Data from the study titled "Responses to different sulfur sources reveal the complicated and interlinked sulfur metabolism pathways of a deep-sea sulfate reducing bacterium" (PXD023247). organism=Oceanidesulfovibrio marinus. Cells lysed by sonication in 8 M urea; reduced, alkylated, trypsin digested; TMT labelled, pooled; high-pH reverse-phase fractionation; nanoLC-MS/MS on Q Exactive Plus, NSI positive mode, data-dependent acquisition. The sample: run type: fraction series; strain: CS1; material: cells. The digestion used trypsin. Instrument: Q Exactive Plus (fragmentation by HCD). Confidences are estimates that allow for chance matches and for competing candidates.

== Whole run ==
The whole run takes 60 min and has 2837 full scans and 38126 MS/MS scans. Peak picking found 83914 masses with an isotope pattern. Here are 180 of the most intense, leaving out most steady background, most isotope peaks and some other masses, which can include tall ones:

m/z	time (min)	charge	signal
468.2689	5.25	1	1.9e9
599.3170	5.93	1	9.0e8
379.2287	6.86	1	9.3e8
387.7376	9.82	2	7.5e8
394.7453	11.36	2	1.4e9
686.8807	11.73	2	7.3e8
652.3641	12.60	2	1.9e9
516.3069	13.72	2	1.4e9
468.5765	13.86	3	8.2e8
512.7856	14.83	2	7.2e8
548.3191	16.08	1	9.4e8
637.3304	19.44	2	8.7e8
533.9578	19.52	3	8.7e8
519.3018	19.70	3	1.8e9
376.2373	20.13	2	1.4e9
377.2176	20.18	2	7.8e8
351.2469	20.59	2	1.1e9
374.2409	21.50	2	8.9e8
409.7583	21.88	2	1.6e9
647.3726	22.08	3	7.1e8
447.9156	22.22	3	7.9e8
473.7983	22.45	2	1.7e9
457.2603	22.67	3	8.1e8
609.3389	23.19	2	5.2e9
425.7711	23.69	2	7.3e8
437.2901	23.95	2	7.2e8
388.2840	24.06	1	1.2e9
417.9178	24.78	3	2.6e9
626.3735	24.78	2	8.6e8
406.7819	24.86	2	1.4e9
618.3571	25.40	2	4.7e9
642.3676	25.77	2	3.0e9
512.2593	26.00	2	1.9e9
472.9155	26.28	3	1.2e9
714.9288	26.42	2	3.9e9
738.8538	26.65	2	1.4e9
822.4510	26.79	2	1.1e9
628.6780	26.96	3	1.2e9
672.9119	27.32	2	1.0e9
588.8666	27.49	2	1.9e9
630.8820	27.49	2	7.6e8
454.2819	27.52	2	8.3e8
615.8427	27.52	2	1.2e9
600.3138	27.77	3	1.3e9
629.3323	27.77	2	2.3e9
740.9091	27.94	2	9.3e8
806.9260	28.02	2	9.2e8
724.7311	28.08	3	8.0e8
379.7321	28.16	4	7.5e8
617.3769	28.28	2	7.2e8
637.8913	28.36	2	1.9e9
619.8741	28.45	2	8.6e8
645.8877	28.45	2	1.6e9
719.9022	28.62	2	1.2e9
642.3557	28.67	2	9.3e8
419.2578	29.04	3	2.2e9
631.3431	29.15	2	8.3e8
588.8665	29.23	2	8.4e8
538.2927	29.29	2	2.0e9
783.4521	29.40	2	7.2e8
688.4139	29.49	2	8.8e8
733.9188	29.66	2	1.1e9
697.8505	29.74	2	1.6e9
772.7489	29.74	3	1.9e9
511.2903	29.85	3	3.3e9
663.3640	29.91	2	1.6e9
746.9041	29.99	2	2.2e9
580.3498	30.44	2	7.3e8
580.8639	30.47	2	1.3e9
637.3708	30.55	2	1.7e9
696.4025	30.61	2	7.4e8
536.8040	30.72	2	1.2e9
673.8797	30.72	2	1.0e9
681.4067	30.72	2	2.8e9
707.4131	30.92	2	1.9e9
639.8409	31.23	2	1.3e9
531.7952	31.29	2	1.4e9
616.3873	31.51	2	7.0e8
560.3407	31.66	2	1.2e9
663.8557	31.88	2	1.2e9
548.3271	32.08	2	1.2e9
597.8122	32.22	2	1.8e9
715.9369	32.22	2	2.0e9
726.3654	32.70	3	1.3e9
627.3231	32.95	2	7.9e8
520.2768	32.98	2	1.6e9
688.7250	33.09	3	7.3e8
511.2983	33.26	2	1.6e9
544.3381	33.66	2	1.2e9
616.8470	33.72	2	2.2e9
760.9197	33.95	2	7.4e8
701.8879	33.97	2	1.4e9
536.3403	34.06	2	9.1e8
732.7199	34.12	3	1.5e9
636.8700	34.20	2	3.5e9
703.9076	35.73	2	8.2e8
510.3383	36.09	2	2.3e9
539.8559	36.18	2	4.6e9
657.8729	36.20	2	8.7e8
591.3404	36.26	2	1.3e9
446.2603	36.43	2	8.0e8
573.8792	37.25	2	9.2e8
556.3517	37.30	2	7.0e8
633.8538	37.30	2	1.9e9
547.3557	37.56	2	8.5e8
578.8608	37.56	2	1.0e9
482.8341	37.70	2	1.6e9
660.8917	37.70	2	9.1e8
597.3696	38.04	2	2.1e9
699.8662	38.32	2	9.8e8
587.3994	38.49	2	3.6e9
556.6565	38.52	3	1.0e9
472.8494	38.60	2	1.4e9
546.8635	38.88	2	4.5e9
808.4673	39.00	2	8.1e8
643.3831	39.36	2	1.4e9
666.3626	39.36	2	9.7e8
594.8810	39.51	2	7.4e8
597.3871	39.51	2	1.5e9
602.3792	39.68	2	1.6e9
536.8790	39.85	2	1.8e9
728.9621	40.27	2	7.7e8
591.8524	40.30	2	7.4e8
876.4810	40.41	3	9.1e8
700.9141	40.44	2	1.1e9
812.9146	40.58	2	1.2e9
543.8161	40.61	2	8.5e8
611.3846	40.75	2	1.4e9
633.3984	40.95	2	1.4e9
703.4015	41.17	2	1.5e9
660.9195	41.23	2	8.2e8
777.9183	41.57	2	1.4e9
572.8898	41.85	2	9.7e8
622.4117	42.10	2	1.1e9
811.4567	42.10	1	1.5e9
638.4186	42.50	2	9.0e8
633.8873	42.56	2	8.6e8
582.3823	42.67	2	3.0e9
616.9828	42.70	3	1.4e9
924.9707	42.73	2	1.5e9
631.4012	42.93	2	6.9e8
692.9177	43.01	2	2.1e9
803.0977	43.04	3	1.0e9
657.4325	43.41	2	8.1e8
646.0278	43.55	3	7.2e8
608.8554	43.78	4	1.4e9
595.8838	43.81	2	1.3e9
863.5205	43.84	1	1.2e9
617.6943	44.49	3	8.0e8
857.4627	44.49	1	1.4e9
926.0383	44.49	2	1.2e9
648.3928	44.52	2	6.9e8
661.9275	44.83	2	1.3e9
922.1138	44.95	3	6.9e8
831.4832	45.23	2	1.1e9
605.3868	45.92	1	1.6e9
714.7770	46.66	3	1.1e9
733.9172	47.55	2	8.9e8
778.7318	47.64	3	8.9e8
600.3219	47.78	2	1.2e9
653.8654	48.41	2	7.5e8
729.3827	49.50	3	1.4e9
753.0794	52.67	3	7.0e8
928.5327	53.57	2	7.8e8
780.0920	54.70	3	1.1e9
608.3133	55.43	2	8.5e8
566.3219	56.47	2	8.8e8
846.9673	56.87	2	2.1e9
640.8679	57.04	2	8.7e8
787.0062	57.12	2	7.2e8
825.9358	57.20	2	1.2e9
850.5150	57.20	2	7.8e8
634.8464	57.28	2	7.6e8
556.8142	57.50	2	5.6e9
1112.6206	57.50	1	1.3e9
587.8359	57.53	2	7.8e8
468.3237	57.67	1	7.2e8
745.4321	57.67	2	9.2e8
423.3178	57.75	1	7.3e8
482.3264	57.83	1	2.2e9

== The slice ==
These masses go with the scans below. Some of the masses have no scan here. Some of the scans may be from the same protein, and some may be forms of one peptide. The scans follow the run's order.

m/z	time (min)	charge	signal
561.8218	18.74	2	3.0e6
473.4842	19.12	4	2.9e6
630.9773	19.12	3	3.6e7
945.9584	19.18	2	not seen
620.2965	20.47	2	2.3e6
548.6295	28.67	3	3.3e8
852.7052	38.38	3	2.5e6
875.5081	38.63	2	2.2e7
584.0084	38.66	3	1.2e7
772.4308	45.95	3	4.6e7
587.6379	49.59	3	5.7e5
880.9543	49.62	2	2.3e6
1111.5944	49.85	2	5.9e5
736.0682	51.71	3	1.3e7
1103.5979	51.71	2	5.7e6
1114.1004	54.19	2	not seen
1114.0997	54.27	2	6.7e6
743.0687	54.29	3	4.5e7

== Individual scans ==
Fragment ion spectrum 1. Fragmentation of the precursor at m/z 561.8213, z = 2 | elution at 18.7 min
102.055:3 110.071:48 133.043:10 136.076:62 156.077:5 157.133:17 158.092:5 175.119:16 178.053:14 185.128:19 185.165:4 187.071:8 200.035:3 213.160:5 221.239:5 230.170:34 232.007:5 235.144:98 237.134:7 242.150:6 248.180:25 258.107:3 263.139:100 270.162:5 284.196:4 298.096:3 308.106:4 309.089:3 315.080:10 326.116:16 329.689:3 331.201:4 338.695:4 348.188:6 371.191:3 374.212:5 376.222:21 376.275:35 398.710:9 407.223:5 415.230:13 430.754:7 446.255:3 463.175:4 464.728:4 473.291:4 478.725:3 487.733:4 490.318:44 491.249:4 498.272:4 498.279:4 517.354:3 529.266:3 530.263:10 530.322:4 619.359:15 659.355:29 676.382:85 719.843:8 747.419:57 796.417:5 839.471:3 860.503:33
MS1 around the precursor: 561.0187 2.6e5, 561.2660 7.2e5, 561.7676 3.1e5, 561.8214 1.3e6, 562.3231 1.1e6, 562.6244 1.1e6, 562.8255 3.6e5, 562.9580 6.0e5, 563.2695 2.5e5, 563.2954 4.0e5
Fragment matches: E immonium at 102.06 | Y immonium at 136.08 | int(LA-CO) at 157.13 | int(LA) at 185.13 | int(VL-CO) at 185.17 | int(GE) at 187.07 | int(VL) at 213.16 | cleaved tag at 230.17 | a2 at 235.14 | int(LAG) at 242.15 | int(AGE) at 258.11 | b2 at 263.14 | int(VLA) at 284.20 | y4-H2O 2+ at 329.69 | y4 2+ at 338.70 | int(LAGE) at 371.19 | y5 2+ at 374.21 | b3 at 376.22 | y1 at 376.28 | y6 2+ at 430.75 | y2-NH3 at 473.29 | y2 at 490.32 | y3 at 619.36 | y4-NH3 at 659.36 | y4 at 676.38 | y5 at 747.42 | y6 at 860.50
Likeliest peptide: YVLAGENK[TMT6plex] (0.99)

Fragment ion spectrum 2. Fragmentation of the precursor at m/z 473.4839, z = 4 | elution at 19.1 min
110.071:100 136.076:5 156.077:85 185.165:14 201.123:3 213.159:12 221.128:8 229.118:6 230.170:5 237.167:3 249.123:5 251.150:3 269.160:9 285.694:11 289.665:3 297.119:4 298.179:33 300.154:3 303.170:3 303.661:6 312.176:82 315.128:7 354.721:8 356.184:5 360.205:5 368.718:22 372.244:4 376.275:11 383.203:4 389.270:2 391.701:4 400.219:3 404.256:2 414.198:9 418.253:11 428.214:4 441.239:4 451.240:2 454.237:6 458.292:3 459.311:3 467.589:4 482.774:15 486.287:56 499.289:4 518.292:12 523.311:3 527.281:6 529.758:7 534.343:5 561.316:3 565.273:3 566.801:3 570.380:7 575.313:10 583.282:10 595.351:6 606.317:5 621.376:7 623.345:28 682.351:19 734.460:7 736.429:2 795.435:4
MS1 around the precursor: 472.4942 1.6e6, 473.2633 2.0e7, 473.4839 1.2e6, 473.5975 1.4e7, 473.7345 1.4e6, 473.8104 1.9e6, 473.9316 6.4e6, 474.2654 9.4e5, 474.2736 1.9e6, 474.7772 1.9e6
Fragment matches: H immonium at 110.07 | Y immonium at 136.08 | cleaved tag at 230.17 | b4 2+ at 356.18 | y1 at 376.28 | b5 2+ at 391.70 | y2-CH4SO at 459.31 | y2 at 523.31 | b7 2+ at 529.76
Likeliest peptide: [TMT6plex]-SHEQAFEYM[Oxidation]M[Oxidation]K[TMT6plex] (0.98)

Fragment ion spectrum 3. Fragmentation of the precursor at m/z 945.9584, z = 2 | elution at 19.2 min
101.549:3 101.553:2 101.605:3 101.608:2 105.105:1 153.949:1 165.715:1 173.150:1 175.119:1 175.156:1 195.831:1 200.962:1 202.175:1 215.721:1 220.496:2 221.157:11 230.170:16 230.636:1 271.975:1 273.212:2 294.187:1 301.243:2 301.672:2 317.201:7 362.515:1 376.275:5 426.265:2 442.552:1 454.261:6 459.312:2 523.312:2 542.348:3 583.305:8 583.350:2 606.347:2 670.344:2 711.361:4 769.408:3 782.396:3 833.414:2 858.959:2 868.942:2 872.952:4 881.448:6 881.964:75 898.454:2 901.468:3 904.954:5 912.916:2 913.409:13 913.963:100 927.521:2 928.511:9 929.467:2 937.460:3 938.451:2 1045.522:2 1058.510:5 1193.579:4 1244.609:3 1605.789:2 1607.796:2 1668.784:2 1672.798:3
Fragment matches: cleaved tag at 230.17 | b1 at 317.20 | y1 at 376.28 | a2 at 426.27 | b2 at 454.26 | y2-CH4SO at 459.31 | y2 at 523.31 | b3 at 583.31 | y3-CH4SO at 606.35 | y3 at 670.34 | b4 at 711.36 | y4-CH4SO at 769.41 | b5 at 782.40 | y4 at 833.41 | y5-CH4SO at 898.45 | a6 at 901.47 | parent-CH4SO 2+ at 913.96 | b6 at 929.47 | y6-CH4SO at 1045.52 | b7 at 1058.51 | y8-CH4SO at 1244.61
Likeliest peptide: [TMT6plex]-SHEQAFEYM[Oxidation]M[Oxidation]K[TMT6plex] (0.90)

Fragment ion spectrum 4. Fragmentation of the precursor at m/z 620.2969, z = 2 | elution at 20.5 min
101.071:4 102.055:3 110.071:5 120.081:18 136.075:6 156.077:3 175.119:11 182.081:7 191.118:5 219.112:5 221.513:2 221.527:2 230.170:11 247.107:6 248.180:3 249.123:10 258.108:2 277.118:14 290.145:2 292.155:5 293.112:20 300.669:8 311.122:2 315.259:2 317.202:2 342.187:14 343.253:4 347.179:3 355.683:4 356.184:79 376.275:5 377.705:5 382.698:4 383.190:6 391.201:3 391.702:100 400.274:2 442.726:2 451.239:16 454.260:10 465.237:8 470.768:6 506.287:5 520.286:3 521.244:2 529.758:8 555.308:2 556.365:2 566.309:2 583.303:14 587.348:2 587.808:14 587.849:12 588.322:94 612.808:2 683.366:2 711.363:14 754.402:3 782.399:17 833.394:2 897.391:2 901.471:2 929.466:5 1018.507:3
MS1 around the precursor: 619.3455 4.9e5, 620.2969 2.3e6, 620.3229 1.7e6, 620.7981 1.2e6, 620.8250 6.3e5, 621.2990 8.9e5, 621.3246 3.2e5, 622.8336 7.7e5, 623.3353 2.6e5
Compared with scan 3, this peptide measures about 651.32 Da lighter. Shared peaks include scan 3's b1, b2, b3, b4, b5 and b6.
Fragment matches: Q immonium at 101.07 | E immonium at 102.06 | H immonium at 110.07 | F immonium at 120.08 | Y immonium at 136.08 | y1 at 182.08 | int(AF-CO) at 191.12 | int(AF) at 219.11 | cleaved tag at 230.17 | int(FE-CO) at 249.12 | int(EQ) at 258.11 | int(FE) at 277.12 | y2-H2O at 293.11 | y2 at 311.12 | b1 at 317.20 | b4-H2O 2+ at 347.18 | b4 2+ at 356.18 | b5-H2O 2+ at 382.70 | b5-NH3 2+ at 383.19 | b5 2+ at 391.70 | b2 at 454.26 | b6 2+ at 465.24 | b7-NH3 2+ at 521.24 | b7 2+ at 529.76 | a3 at 555.31 | b3 at 583.30 | a4 at 683.37 | b4 at 711.36 | a5 at 754.40 | b5 at 782.40 | a6 at 901.47 | b6 at 929.47
Likeliest peptide: [TMT6plex]-SHEQAFEY (0.99)

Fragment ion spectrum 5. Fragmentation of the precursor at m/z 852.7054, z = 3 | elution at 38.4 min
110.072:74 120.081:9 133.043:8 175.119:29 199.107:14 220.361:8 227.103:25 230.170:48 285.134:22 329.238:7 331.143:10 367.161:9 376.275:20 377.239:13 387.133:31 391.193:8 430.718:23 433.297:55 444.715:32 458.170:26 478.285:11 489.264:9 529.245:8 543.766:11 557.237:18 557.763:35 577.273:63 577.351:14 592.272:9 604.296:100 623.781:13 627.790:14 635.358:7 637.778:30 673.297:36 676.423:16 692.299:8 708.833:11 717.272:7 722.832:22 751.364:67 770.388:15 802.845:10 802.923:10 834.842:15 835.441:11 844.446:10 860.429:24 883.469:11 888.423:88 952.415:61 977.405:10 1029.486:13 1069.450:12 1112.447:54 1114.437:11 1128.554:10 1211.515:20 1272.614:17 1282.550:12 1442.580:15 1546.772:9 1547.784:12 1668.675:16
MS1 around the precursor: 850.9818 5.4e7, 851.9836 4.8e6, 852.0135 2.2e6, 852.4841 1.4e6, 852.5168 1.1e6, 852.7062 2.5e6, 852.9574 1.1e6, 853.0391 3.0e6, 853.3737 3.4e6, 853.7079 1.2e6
Fragment matches: H immonium at 110.07 | F immonium at 120.08 | C(cam) immonium at 133.04 | y1 at 175.12 | int(PE-CO) at 199.11 | int(PE) at 227.10 | cleaved tag at 230.17 | int(FH) at 285.13 | int(C[Carbamidomethyl]AV) at 331.14 | int(PEC[Carbamidomethyl]) at 387.13 | y3 at 391.19 | b5 2+ at 444.72 | int(PEC[Carbamidomethyl]A) at 458.17 | b2 at 489.26 | int(PEC[Carbamidomethyl]AV) at 557.24 | b7 2+ at 557.76 | y4 at 577.27 | b3 at 604.30 | b8 2+ at 637.78 | b9 2+ at 673.30 | y5 at 692.30 | int(PEC[Carbamidomethyl]AVC[Carbamidomethyl]) at 717.27 | b10 2+ at 722.83 | b4 at 751.36 | b11 2+ at 802.85 | y13 2+ at 834.84 | a5 at 860.43 | b5 at 888.42 | y7 at 952.42 | y8 at 1112.45 | y9 at 1211.52 | y10 at 1282.55 | y11 at 1442.58 | y13 at 1668.68
Likeliest peptide: [TMT6plex]-MQDFHPEC[Carbamidomethyl]AVC[Carbamidomethyl]PYDWSER (0.99)

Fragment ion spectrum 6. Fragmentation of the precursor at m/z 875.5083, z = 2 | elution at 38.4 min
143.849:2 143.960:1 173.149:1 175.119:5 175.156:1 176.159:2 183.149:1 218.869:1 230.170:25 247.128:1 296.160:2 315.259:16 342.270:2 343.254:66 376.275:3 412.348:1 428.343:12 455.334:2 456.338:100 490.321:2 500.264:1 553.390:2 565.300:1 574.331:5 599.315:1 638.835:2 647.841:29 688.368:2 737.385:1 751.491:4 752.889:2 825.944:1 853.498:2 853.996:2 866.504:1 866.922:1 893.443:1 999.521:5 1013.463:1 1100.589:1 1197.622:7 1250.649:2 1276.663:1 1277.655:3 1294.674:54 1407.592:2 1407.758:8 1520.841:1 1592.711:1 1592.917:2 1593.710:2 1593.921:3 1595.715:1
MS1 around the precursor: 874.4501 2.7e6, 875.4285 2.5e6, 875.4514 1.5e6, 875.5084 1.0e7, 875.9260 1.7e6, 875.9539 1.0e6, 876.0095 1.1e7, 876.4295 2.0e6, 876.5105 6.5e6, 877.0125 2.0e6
Fragment matches: y1 at 175.12 | cleaved tag at 230.17 | int(PPT) at 296.16 | a1 at 315.26 | b1 at 343.25 | a2 at 428.34 | b2 at 456.34 | y10 2+ at 500.26 | b3 at 553.39 | y6 at 574.33 | y12 2+ at 599.32 | y13-H2O 2+ at 638.84 | y13 2+ at 647.84 | b5 at 751.49 | parent-H2O 2+ at 866.50 | y10 at 999.52 | y12 at 1197.62 | y13-H2O at 1276.66 | y13-NH3 at 1277.66 | y13 at 1294.67 | y14 at 1407.76
Likeliest peptide: [TMT6plex]-LLPPTPAQEGTGLAR (0.99)

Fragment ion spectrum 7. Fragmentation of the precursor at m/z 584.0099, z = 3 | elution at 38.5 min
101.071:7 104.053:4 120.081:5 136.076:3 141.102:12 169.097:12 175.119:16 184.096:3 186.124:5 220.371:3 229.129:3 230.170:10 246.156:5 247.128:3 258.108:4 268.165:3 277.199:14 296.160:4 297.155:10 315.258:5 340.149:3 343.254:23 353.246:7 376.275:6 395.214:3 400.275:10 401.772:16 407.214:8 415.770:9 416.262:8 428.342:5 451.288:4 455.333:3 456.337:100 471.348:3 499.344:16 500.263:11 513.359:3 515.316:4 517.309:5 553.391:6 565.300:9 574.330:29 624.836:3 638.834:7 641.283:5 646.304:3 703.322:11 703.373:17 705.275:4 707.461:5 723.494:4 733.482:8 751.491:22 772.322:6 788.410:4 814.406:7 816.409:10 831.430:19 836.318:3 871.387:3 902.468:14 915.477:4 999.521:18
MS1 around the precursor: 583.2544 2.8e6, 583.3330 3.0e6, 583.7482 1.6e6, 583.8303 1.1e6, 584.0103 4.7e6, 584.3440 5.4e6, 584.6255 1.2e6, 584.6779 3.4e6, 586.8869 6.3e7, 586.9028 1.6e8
The same neutral mass as scan 6, in a different charge state and at about the same time. The peaks in common include that scan's b1, b2, b3, b5, y1, y6, y10 and y10 2+.
Fragment matches: Q immonium at 101.07 | int(PA-CO) at 141.10 | int(PA) at 169.10 | y1 at 175.12 | y2-NH3 at 229.13 | cleaved tag at 230.17 | y2 at 246.16 | int(QE) at 258.11 | int(PPT) at 296.16 | int(PAQ) at 297.16 | a1 at 315.26 | b1 at 343.25 | y8-H2O 2+ at 407.21 | y4 at 416.26 | a2 at 428.34 | b2 at 456.34 | y10 2+ at 500.26 | y5 at 517.31 | b3 at 553.39 | y6 at 574.33 | y13-H2O 2+ at 638.83 | y7 at 703.37 | a5 at 723.49 | b5-H2O at 733.48 | b5 at 751.49 | y8-NH3 at 814.41 | y8 at 831.43 | y9 at 902.47 | y10 at 999.52
Likeliest peptide: [TMT6plex]-LLPPTPAQEGTGLAR (0.99)
Likely also present: [TMT6plex]-DWDGIVM[Oxidation]MDMHR (3+, m/z 584.27): b3 at 646.30 | b4 at 703.32 | b5 at 816.41 | y6 at 836.32 | b6 at 915.48

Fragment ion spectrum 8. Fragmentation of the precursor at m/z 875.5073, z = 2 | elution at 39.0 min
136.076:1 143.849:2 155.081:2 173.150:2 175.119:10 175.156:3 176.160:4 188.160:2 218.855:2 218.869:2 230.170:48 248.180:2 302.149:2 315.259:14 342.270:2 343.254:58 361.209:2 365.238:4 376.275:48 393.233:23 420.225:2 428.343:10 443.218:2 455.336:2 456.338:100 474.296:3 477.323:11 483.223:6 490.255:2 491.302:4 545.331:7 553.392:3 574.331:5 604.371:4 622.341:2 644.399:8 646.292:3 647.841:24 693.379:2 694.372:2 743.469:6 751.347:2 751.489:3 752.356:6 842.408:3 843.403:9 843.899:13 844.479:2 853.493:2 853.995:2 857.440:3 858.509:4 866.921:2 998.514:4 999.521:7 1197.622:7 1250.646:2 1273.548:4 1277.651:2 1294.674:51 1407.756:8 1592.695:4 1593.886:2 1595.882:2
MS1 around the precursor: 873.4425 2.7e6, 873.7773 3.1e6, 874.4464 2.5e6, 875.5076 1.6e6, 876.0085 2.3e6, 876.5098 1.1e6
Same precursor as scan 6. Recurring here: scan 6's b5, y1, y6, y10, y12, y13, y13 2+ and y14.
Fragment matches: y1 at 175.12 | cleaved tag at 230.17 | a1 at 315.26 | b1 at 343.25 | a2 at 428.34 | b2 at 456.34 | int(PAQEG) at 483.22 | b3 at 553.39 | y6 at 574.33 | y13 2+ at 647.84 | b5 at 751.49 | y10 at 999.52 | y12 at 1197.62 | y13-NH3 at 1277.65 | y13 at 1294.67 | y14 at 1407.76
Likeliest peptide: [TMT6plex]-LLPPTPAQEGTGLAR (0.90)

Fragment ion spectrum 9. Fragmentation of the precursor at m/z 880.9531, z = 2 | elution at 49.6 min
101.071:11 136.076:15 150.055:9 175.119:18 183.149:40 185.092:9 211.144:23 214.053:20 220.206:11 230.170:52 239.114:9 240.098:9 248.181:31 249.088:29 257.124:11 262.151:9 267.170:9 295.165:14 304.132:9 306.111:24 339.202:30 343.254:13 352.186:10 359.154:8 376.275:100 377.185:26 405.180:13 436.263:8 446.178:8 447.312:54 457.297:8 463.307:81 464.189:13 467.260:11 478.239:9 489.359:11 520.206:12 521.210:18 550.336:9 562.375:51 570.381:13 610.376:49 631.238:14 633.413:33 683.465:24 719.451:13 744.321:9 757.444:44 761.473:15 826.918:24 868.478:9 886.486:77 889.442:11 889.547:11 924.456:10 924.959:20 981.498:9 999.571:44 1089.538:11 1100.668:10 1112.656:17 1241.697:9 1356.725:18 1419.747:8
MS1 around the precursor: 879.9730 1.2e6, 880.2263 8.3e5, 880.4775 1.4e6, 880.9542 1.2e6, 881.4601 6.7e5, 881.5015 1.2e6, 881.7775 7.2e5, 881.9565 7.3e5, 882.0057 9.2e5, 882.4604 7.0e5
Fragment matches: Y immonium at 136.08 | b2-CH4SO at 185.09 | cleaved tag at 230.17 | b2 at 249.09 | int(M[Oxidation]GV) at 304.13 | b3 at 306.11 | y1 at 376.28 | a4 at 377.19 | b4 at 405.18 | y2 at 447.31 | b5 at 520.21 | y3 at 610.38 | b6-H2O at 631.24 | b7-H2O at 744.32 | y4 at 757.44 | y5-H2O at 868.48 | y5 at 886.49 | y6 at 999.57 | y7 at 1112.66 | y8 at 1241.70 | y9 at 1356.73
Likeliest peptide: TM[Oxidation]GVDELIEFYAK[TMT6plex] (0.99)

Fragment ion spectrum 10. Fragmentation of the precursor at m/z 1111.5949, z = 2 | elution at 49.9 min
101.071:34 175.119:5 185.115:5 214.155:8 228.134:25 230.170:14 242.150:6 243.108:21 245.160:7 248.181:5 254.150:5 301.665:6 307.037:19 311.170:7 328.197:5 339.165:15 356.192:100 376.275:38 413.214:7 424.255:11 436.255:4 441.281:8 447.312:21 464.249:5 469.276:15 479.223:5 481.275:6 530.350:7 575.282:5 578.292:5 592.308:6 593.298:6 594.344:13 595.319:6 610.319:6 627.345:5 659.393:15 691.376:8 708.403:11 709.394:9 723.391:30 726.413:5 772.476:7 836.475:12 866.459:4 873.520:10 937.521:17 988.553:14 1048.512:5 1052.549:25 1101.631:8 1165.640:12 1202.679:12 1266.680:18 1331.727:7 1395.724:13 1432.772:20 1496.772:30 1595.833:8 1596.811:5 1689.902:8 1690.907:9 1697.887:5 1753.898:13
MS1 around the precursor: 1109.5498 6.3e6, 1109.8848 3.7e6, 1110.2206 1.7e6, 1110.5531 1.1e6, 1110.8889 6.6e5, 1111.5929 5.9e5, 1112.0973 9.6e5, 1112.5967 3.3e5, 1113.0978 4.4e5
Fragment matches: Q immonium at 101.07 | int(QI-CO) at 214.16 | b2 at 228.13 | cleaved tag at 230.17 | int(QI) at 242.15 | int(NQ) at 243.11 | a3 at 328.20 | b3-NH3 at 339.17 | b3 at 356.19 | y1 at 376.28 | int(NQIG) at 413.21 | a4 at 441.28 | y2 at 447.31 | b4 at 469.28 | y3-CH4SO at 530.35 | y3 at 594.34 | b6-NH3 at 610.32 | b6 at 627.35 | y4-CH4SO at 659.39 | b7-H2O at 708.40 | y4 at 723.39 | b7 at 726.41 | y5-CH4SO at 772.48 | y5 at 836.48 | y6-CH4SO at 873.52 | y6 at 937.52 | y7-CH4SO at 988.55 | y7 at 1052.55 | y8-CH4SO at 1101.63 | y8 at 1165.64 | y9-CH4SO at 1202.68 | y9 at 1266.68 | y10-CH4SO at 1331.73 | y10 at 1395.72 | y11-CH4SO at 1432.77 | y11 at 1496.77 | y12 at 1595.83 | y14-CH4SO at 1689.90 | y14-CH4SO isotope at 1690.91 | y14 at 1753.90
Likeliest peptide: LNQIGTVTETLDTIEM[Oxidation]AK[TMT6plex] (0.99)

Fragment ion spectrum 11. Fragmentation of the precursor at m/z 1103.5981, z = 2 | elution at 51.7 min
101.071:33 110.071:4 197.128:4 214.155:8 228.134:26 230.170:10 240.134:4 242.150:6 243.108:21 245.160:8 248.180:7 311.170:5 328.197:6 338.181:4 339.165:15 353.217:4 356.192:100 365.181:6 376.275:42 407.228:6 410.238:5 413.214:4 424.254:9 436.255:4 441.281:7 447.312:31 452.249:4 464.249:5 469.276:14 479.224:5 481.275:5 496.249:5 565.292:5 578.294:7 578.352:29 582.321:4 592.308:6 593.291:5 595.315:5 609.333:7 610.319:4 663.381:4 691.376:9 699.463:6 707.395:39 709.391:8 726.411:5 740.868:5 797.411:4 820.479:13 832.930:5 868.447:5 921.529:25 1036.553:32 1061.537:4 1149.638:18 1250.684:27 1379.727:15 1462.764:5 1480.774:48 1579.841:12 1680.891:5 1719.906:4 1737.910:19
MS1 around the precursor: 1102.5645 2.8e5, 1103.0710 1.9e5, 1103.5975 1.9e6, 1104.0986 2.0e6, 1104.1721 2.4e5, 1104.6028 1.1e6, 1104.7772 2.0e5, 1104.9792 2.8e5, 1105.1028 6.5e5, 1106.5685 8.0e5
Relative to scan 10, the neutral mass is about 15.99 Da lighter. Recurring here: scan 10's b2, b3, b4, b7, y1 and y2. Moved by the same mass: scan 10's y3 to 578.35, y4 to 707.40, y5 to 820.48, y6 to 921.53, y7 to 1036.55.
Fragment matches: Q immonium at 101.07 | int(QI-CO) at 214.16 | b2 at 228.13 | cleaved tag at 230.17 | int(QI) at 242.15 | int(NQ) at 243.11 | a3 at 328.20 | b3-H2O at 338.18 | b3-NH3 at 339.17 | b3 at 356.19 | y1 at 376.28 | int(NQIG) at 413.21 | a4 at 441.28 | y2 at 447.31 | b4-NH3 at 452.25 | b4 at 469.28 | y3 at 578.35 | b6-H2O at 609.33 | b6-NH3 at 610.32 | y4 at 707.40 | b7-NH3 at 709.39 | b7 at 726.41 | y5 at 820.48 | y6 at 921.53 | y7 at 1036.55 | y8 at 1149.64 | y9 at 1250.68 | y10 at 1379.73 | y11-H2O at 1462.76 | y11 at 1480.77 | y12 at 1579.84 | y13 at 1680.89 | y14-H2O at 1719.91 | y14 at 1737.91
Likeliest peptide: LNQIGTVTETLDTIEMAK[TMT6plex] (0.99)

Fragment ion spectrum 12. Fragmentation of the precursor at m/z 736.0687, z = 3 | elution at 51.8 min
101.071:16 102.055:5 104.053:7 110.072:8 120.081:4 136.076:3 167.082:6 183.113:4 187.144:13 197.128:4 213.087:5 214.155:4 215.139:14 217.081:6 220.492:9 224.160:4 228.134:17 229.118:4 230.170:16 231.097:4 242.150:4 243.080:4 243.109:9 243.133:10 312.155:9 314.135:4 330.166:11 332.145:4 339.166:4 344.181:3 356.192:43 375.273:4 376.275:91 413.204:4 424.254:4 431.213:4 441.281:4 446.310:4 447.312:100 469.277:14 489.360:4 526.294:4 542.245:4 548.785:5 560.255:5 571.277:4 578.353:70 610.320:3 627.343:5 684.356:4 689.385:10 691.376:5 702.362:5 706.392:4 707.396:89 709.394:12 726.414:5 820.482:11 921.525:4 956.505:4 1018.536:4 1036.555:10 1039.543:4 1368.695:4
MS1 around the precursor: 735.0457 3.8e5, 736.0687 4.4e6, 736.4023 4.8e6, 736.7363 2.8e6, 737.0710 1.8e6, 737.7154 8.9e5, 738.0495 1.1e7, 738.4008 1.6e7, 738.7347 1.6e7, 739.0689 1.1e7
The same neutral mass as scan 11, at another charge and at about the same time. The peaks in common include scan 11's b7, y1, y2, y3, y4, y5, y6 and y7.
Fragment matches: Q immonium at 101.07 | E immonium at 102.06 | M immonium at 104.05 | int(TL-CO) at 187.14 | int(TL-H2O) at 197.13 | int(TE-H2O) at 213.09 | int(QI-CO) at 214.16 | int(TL) at 215.14 | int(DT) at 217.08 | y2 2+ at 224.16 | b2 at 228.13 | int(LD) at 229.12 | cleaved tag at 230.17 | int(TE) at 231.10 | int(QI) at 242.15 | int(NQ) at 243.11 | int(IE) at 243.13 | int(VTE-H2O) at 312.16 | int(TET-H2O) at 314.14 | int(VTE) at 330.17 | int(TET) at 332.15 | b3-NH3 at 339.17 | int(ETL) at 344.18 | b3 at 356.19 | y1 at 376.28 | int(TVTE) at 431.21 | a4 at 441.28 | y2 at 447.31 | b4 at 469.28 | b5 at 526.29 | y3 at 578.35 | b6-NH3 at 610.32 | b6 at 627.34 | y4-H2O at 689.39 | y4 at 707.40 | b7-NH3 at 709.39 | b7 at 726.41 | y5 at 820.48 | y6 at 921.53 | b9 at 956.51 | y7-H2O at 1018.54 | y7 at 1036.56 | b10-H2O at 1039.54 | b13-H2O at 1368.70
Likeliest peptide: LNQIGTVTETLDTIEMAK[TMT6plex] (0.99)

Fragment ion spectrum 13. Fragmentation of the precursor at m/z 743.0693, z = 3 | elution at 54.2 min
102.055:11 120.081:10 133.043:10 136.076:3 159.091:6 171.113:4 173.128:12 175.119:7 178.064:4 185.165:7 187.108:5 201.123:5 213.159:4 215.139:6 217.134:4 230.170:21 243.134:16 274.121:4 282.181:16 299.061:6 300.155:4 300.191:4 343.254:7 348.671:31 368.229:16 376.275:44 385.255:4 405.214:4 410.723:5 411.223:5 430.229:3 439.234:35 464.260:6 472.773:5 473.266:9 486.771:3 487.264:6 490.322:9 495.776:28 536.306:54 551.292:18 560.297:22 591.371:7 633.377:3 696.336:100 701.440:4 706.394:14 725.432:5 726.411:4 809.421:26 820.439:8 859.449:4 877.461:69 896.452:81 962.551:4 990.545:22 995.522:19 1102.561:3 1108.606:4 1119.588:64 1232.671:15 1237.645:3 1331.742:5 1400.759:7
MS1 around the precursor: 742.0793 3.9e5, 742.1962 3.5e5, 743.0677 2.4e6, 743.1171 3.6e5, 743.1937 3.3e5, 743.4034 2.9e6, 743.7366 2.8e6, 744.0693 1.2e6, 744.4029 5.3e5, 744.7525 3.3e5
Fragment matches: E immonium at 102.06 | F immonium at 120.08 | C(cam) immonium at 133.04 | int(GL) at 171.11 | int(SI-CO) at 173.13 | int(LV-CO) at 185.17 | int(VS) at 187.11 | int(SI) at 201.12 | int(LV) at 213.16 | int(LE-CO) at 215.14 | cleaved tag at 230.17 | int(LE) at 243.13 | int(IC[Carbamidomethyl]) at 274.12 | int(LVS-H2O) at 282.18 | int(GLE) at 300.16 | int(LVS) at 300.19 | b1 at 343.25 | y3 2+ at 348.67 | y1 at 376.28 | y4 2+ at 405.21 | b2 at 490.32 | y2 at 536.31 | b3 at 591.37 | y3 at 696.34 | b4 at 706.39 | y4 at 809.42 | b5 at 820.44 | b6-H2O at 859.45 | b6 at 877.46 | y5 at 896.45 | a7 at 962.55 | b7 at 990.55 | y6 at 995.52 | b8-NH3 at 1102.56 | y7 at 1108.61 | b8 at 1119.59 | b9 at 1232.67 | y8 at 1237.65 | b10 at 1331.74 | b11-H2O at 1400.76
Likeliest peptide: [TMT6plex]-IFTDNGLELVSIC[Carbamidomethyl]C[Carbamidomethyl]K[TMT6plex] (0.99)

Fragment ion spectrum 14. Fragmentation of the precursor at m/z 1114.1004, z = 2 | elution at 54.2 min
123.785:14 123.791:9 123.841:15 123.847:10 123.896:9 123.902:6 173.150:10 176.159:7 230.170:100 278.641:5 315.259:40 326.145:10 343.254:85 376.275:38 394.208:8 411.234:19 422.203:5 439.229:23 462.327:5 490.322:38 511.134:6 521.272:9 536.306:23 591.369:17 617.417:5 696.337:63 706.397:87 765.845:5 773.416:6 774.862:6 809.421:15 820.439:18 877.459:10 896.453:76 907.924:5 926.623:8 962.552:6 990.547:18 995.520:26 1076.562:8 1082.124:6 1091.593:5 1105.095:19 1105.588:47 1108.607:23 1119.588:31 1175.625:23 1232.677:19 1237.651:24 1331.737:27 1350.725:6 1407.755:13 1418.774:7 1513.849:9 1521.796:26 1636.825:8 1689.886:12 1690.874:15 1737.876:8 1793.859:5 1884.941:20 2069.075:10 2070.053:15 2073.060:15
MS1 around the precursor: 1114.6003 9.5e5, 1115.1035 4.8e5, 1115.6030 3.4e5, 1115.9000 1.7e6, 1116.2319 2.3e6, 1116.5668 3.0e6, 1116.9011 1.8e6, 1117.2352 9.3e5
Same neutral mass as scan 13, in a different charge state and at about the same time. The peaks in common include scan 13's y1, y2, y3, y4, y5, y6, y7 and y8.
Fragment matches: cleaved tag at 230.17 | a1 at 315.26 | b1 at 343.25 | y1 at 376.28 | a2 at 462.33 | b2 at 490.32 | y2 at 536.31 | b3 at 591.37 | y3 at 696.34 | b4 at 706.40 | y4 at 809.42 | b5 at 820.44 | b6 at 877.46 | y5 at 896.45 | a7 at 962.55 | b7 at 990.55 | y6 at 995.52 | a8 at 1091.59 | parent-H2O 2+ at 1105.10 | parent-NH3 2+ at 1105.59 | y7 at 1108.61 | b8 at 1119.59 | b9 at 1232.68 | y8 at 1237.65 | b10 at 1331.74 | y9 at 1350.73 | y10 at 1407.76 | b11 at 1418.77 | b12-H2O at 1513.85 | y11 at 1521.80 | y12 at 1636.83 | y13 at 1737.88 | y14 at 1884.94
Likeliest peptide: [TMT6plex]-IFTDNGLELVSIC[Carbamidomethyl]C[Carbamidomethyl]K[TMT6plex] (0.99)

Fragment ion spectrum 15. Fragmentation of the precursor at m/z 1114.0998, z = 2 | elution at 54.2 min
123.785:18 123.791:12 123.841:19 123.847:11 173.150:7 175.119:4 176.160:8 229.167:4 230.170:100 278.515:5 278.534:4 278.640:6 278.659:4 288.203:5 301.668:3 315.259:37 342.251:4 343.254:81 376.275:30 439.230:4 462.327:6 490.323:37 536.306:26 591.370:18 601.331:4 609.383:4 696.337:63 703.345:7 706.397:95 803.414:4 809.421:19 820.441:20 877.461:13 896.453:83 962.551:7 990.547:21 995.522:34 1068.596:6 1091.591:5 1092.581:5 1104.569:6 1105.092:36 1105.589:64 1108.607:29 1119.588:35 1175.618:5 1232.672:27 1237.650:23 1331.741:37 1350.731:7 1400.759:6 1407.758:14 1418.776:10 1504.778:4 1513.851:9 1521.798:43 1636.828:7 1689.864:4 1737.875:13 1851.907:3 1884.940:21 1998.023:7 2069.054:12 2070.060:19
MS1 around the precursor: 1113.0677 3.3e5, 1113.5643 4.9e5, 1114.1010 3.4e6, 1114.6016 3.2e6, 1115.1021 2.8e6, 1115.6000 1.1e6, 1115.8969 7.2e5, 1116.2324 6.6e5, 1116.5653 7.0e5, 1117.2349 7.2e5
Same neutral mass as scan 13, in a different charge state and at about the same time. The peaks in common include that scan's y1, y2, y3, y4, y5, y6, y7 and y8.
Fragment matches: cleaved tag at 230.17 | a1 at 315.26 | b1 at 343.25 | y1 at 376.28 | a2 at 462.33 | b2 at 490.32 | y2 at 536.31 | b3 at 591.37 | y3 at 696.34 | b4 at 706.40 | b5-NH3 at 803.41 | y4 at 809.42 | b5 at 820.44 | b6 at 877.46 | y5 at 896.45 | a7 at 962.55 | b7 at 990.55 | y6 at 995.52 | a8 at 1091.59 | parent-H2O 2+ at 1105.09 | parent-NH3 2+ at 1105.59 | y7 at 1108.61 | b8 at 1119.59 | b9 at 1232.67 | y8 at 1237.65 | b10 at 1331.74 | y9 at 1350.73 | b11-H2O at 1400.76 | y10 at 1407.76 | b11 at 1418.78 | y11-NH3 at 1504.78 | b12-H2O at 1513.85 | y11 at 1521.80 | y12 at 1636.83 | y13 at 1737.88 | b14 at 1851.91 | y14 at 1884.94
Likeliest peptide: [TMT6plex]-IFTDNGLELVSIC[Carbamidomethyl]C[Carbamidomethyl]K[TMT6plex] (0.99)

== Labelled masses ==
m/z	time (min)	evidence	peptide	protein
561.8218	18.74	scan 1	YVLAGENK[TMT6plex]	eno
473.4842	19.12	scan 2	[TMT6plex]-SHEQAFEYM[Oxidation]M[Oxidation]K[TMT6plex]	eno
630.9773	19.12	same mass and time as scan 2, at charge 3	[TMT6plex]-SHEQAFEYM[Oxidation]M[Oxidation]K[TMT6plex]	eno
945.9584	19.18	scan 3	[TMT6plex]-SHEQAFEYM[Oxidation]M[Oxidation]K[TMT6plex]	eno
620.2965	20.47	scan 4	[TMT6plex]-SHEQAFEY	eno
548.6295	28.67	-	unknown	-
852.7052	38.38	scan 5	[TMT6plex]-MQDFHPEC[Carbamidomethyl]AVC[Carbamidomethyl]PYDWSER	DUF1847 domain-containing protein (A0A6P1ZKR5)
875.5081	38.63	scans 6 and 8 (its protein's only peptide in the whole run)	[TMT6plex]-LLPPTPAQEGTGLAR	corrinoid adenosyltransferase (A0A6P1ZF57) (rests on one peptide)
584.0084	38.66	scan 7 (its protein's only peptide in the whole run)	[TMT6plex]-LLPPTPAQEGTGLAR	corrinoid adenosyltransferase (A0A6P1ZF57) (rests on one peptide)
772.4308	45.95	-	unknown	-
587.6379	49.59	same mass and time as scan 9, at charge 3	TM[Oxidation]GVDELIEFYAK[TMT6plex]	eno
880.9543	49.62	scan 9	TM[Oxidation]GVDELIEFYAK[TMT6plex]	eno
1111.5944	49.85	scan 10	LNQIGTVTETLDTIEM[Oxidation]AK[TMT6plex]	eno
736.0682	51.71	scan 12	LNQIGTVTETLDTIEMAK[TMT6plex]	eno
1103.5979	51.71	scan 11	LNQIGTVTETLDTIEMAK[TMT6plex]	eno
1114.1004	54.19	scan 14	[TMT6plex]-IFTDNGLELVSIC[Carbamidomethyl]C[Carbamidomethyl]K[TMT6plex]	DUF1847 domain-containing protein (A0A6P1ZKR5)
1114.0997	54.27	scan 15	[TMT6plex]-IFTDNGLELVSIC[Carbamidomethyl]C[Carbamidomethyl]K[TMT6plex]	DUF1847 domain-containing protein (A0A6P1ZKR5)
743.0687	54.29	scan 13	[TMT6plex]-IFTDNGLELVSIC[Carbamidomethyl]C[Carbamidomethyl]K[TMT6plex]	DUF1847 domain-containing protein (A0A6P1ZKR5)

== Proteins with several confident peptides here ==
- Scans 1, 2, 3, 4, 9, 10, 11 and 12: 5 peptides of Enolase (eno, A0A6P1ZJP1). These scans cover residues 214-224, 254-274 and 338-355 of its 436 residues.
- Scans 5, 13, 14 and 15: 2 peptides of DUF1847 domain-containing protein (DQK91_04405, A0A6P1ZKR5). These scans cover residues 1-18 and 118-132 of its 230 residues.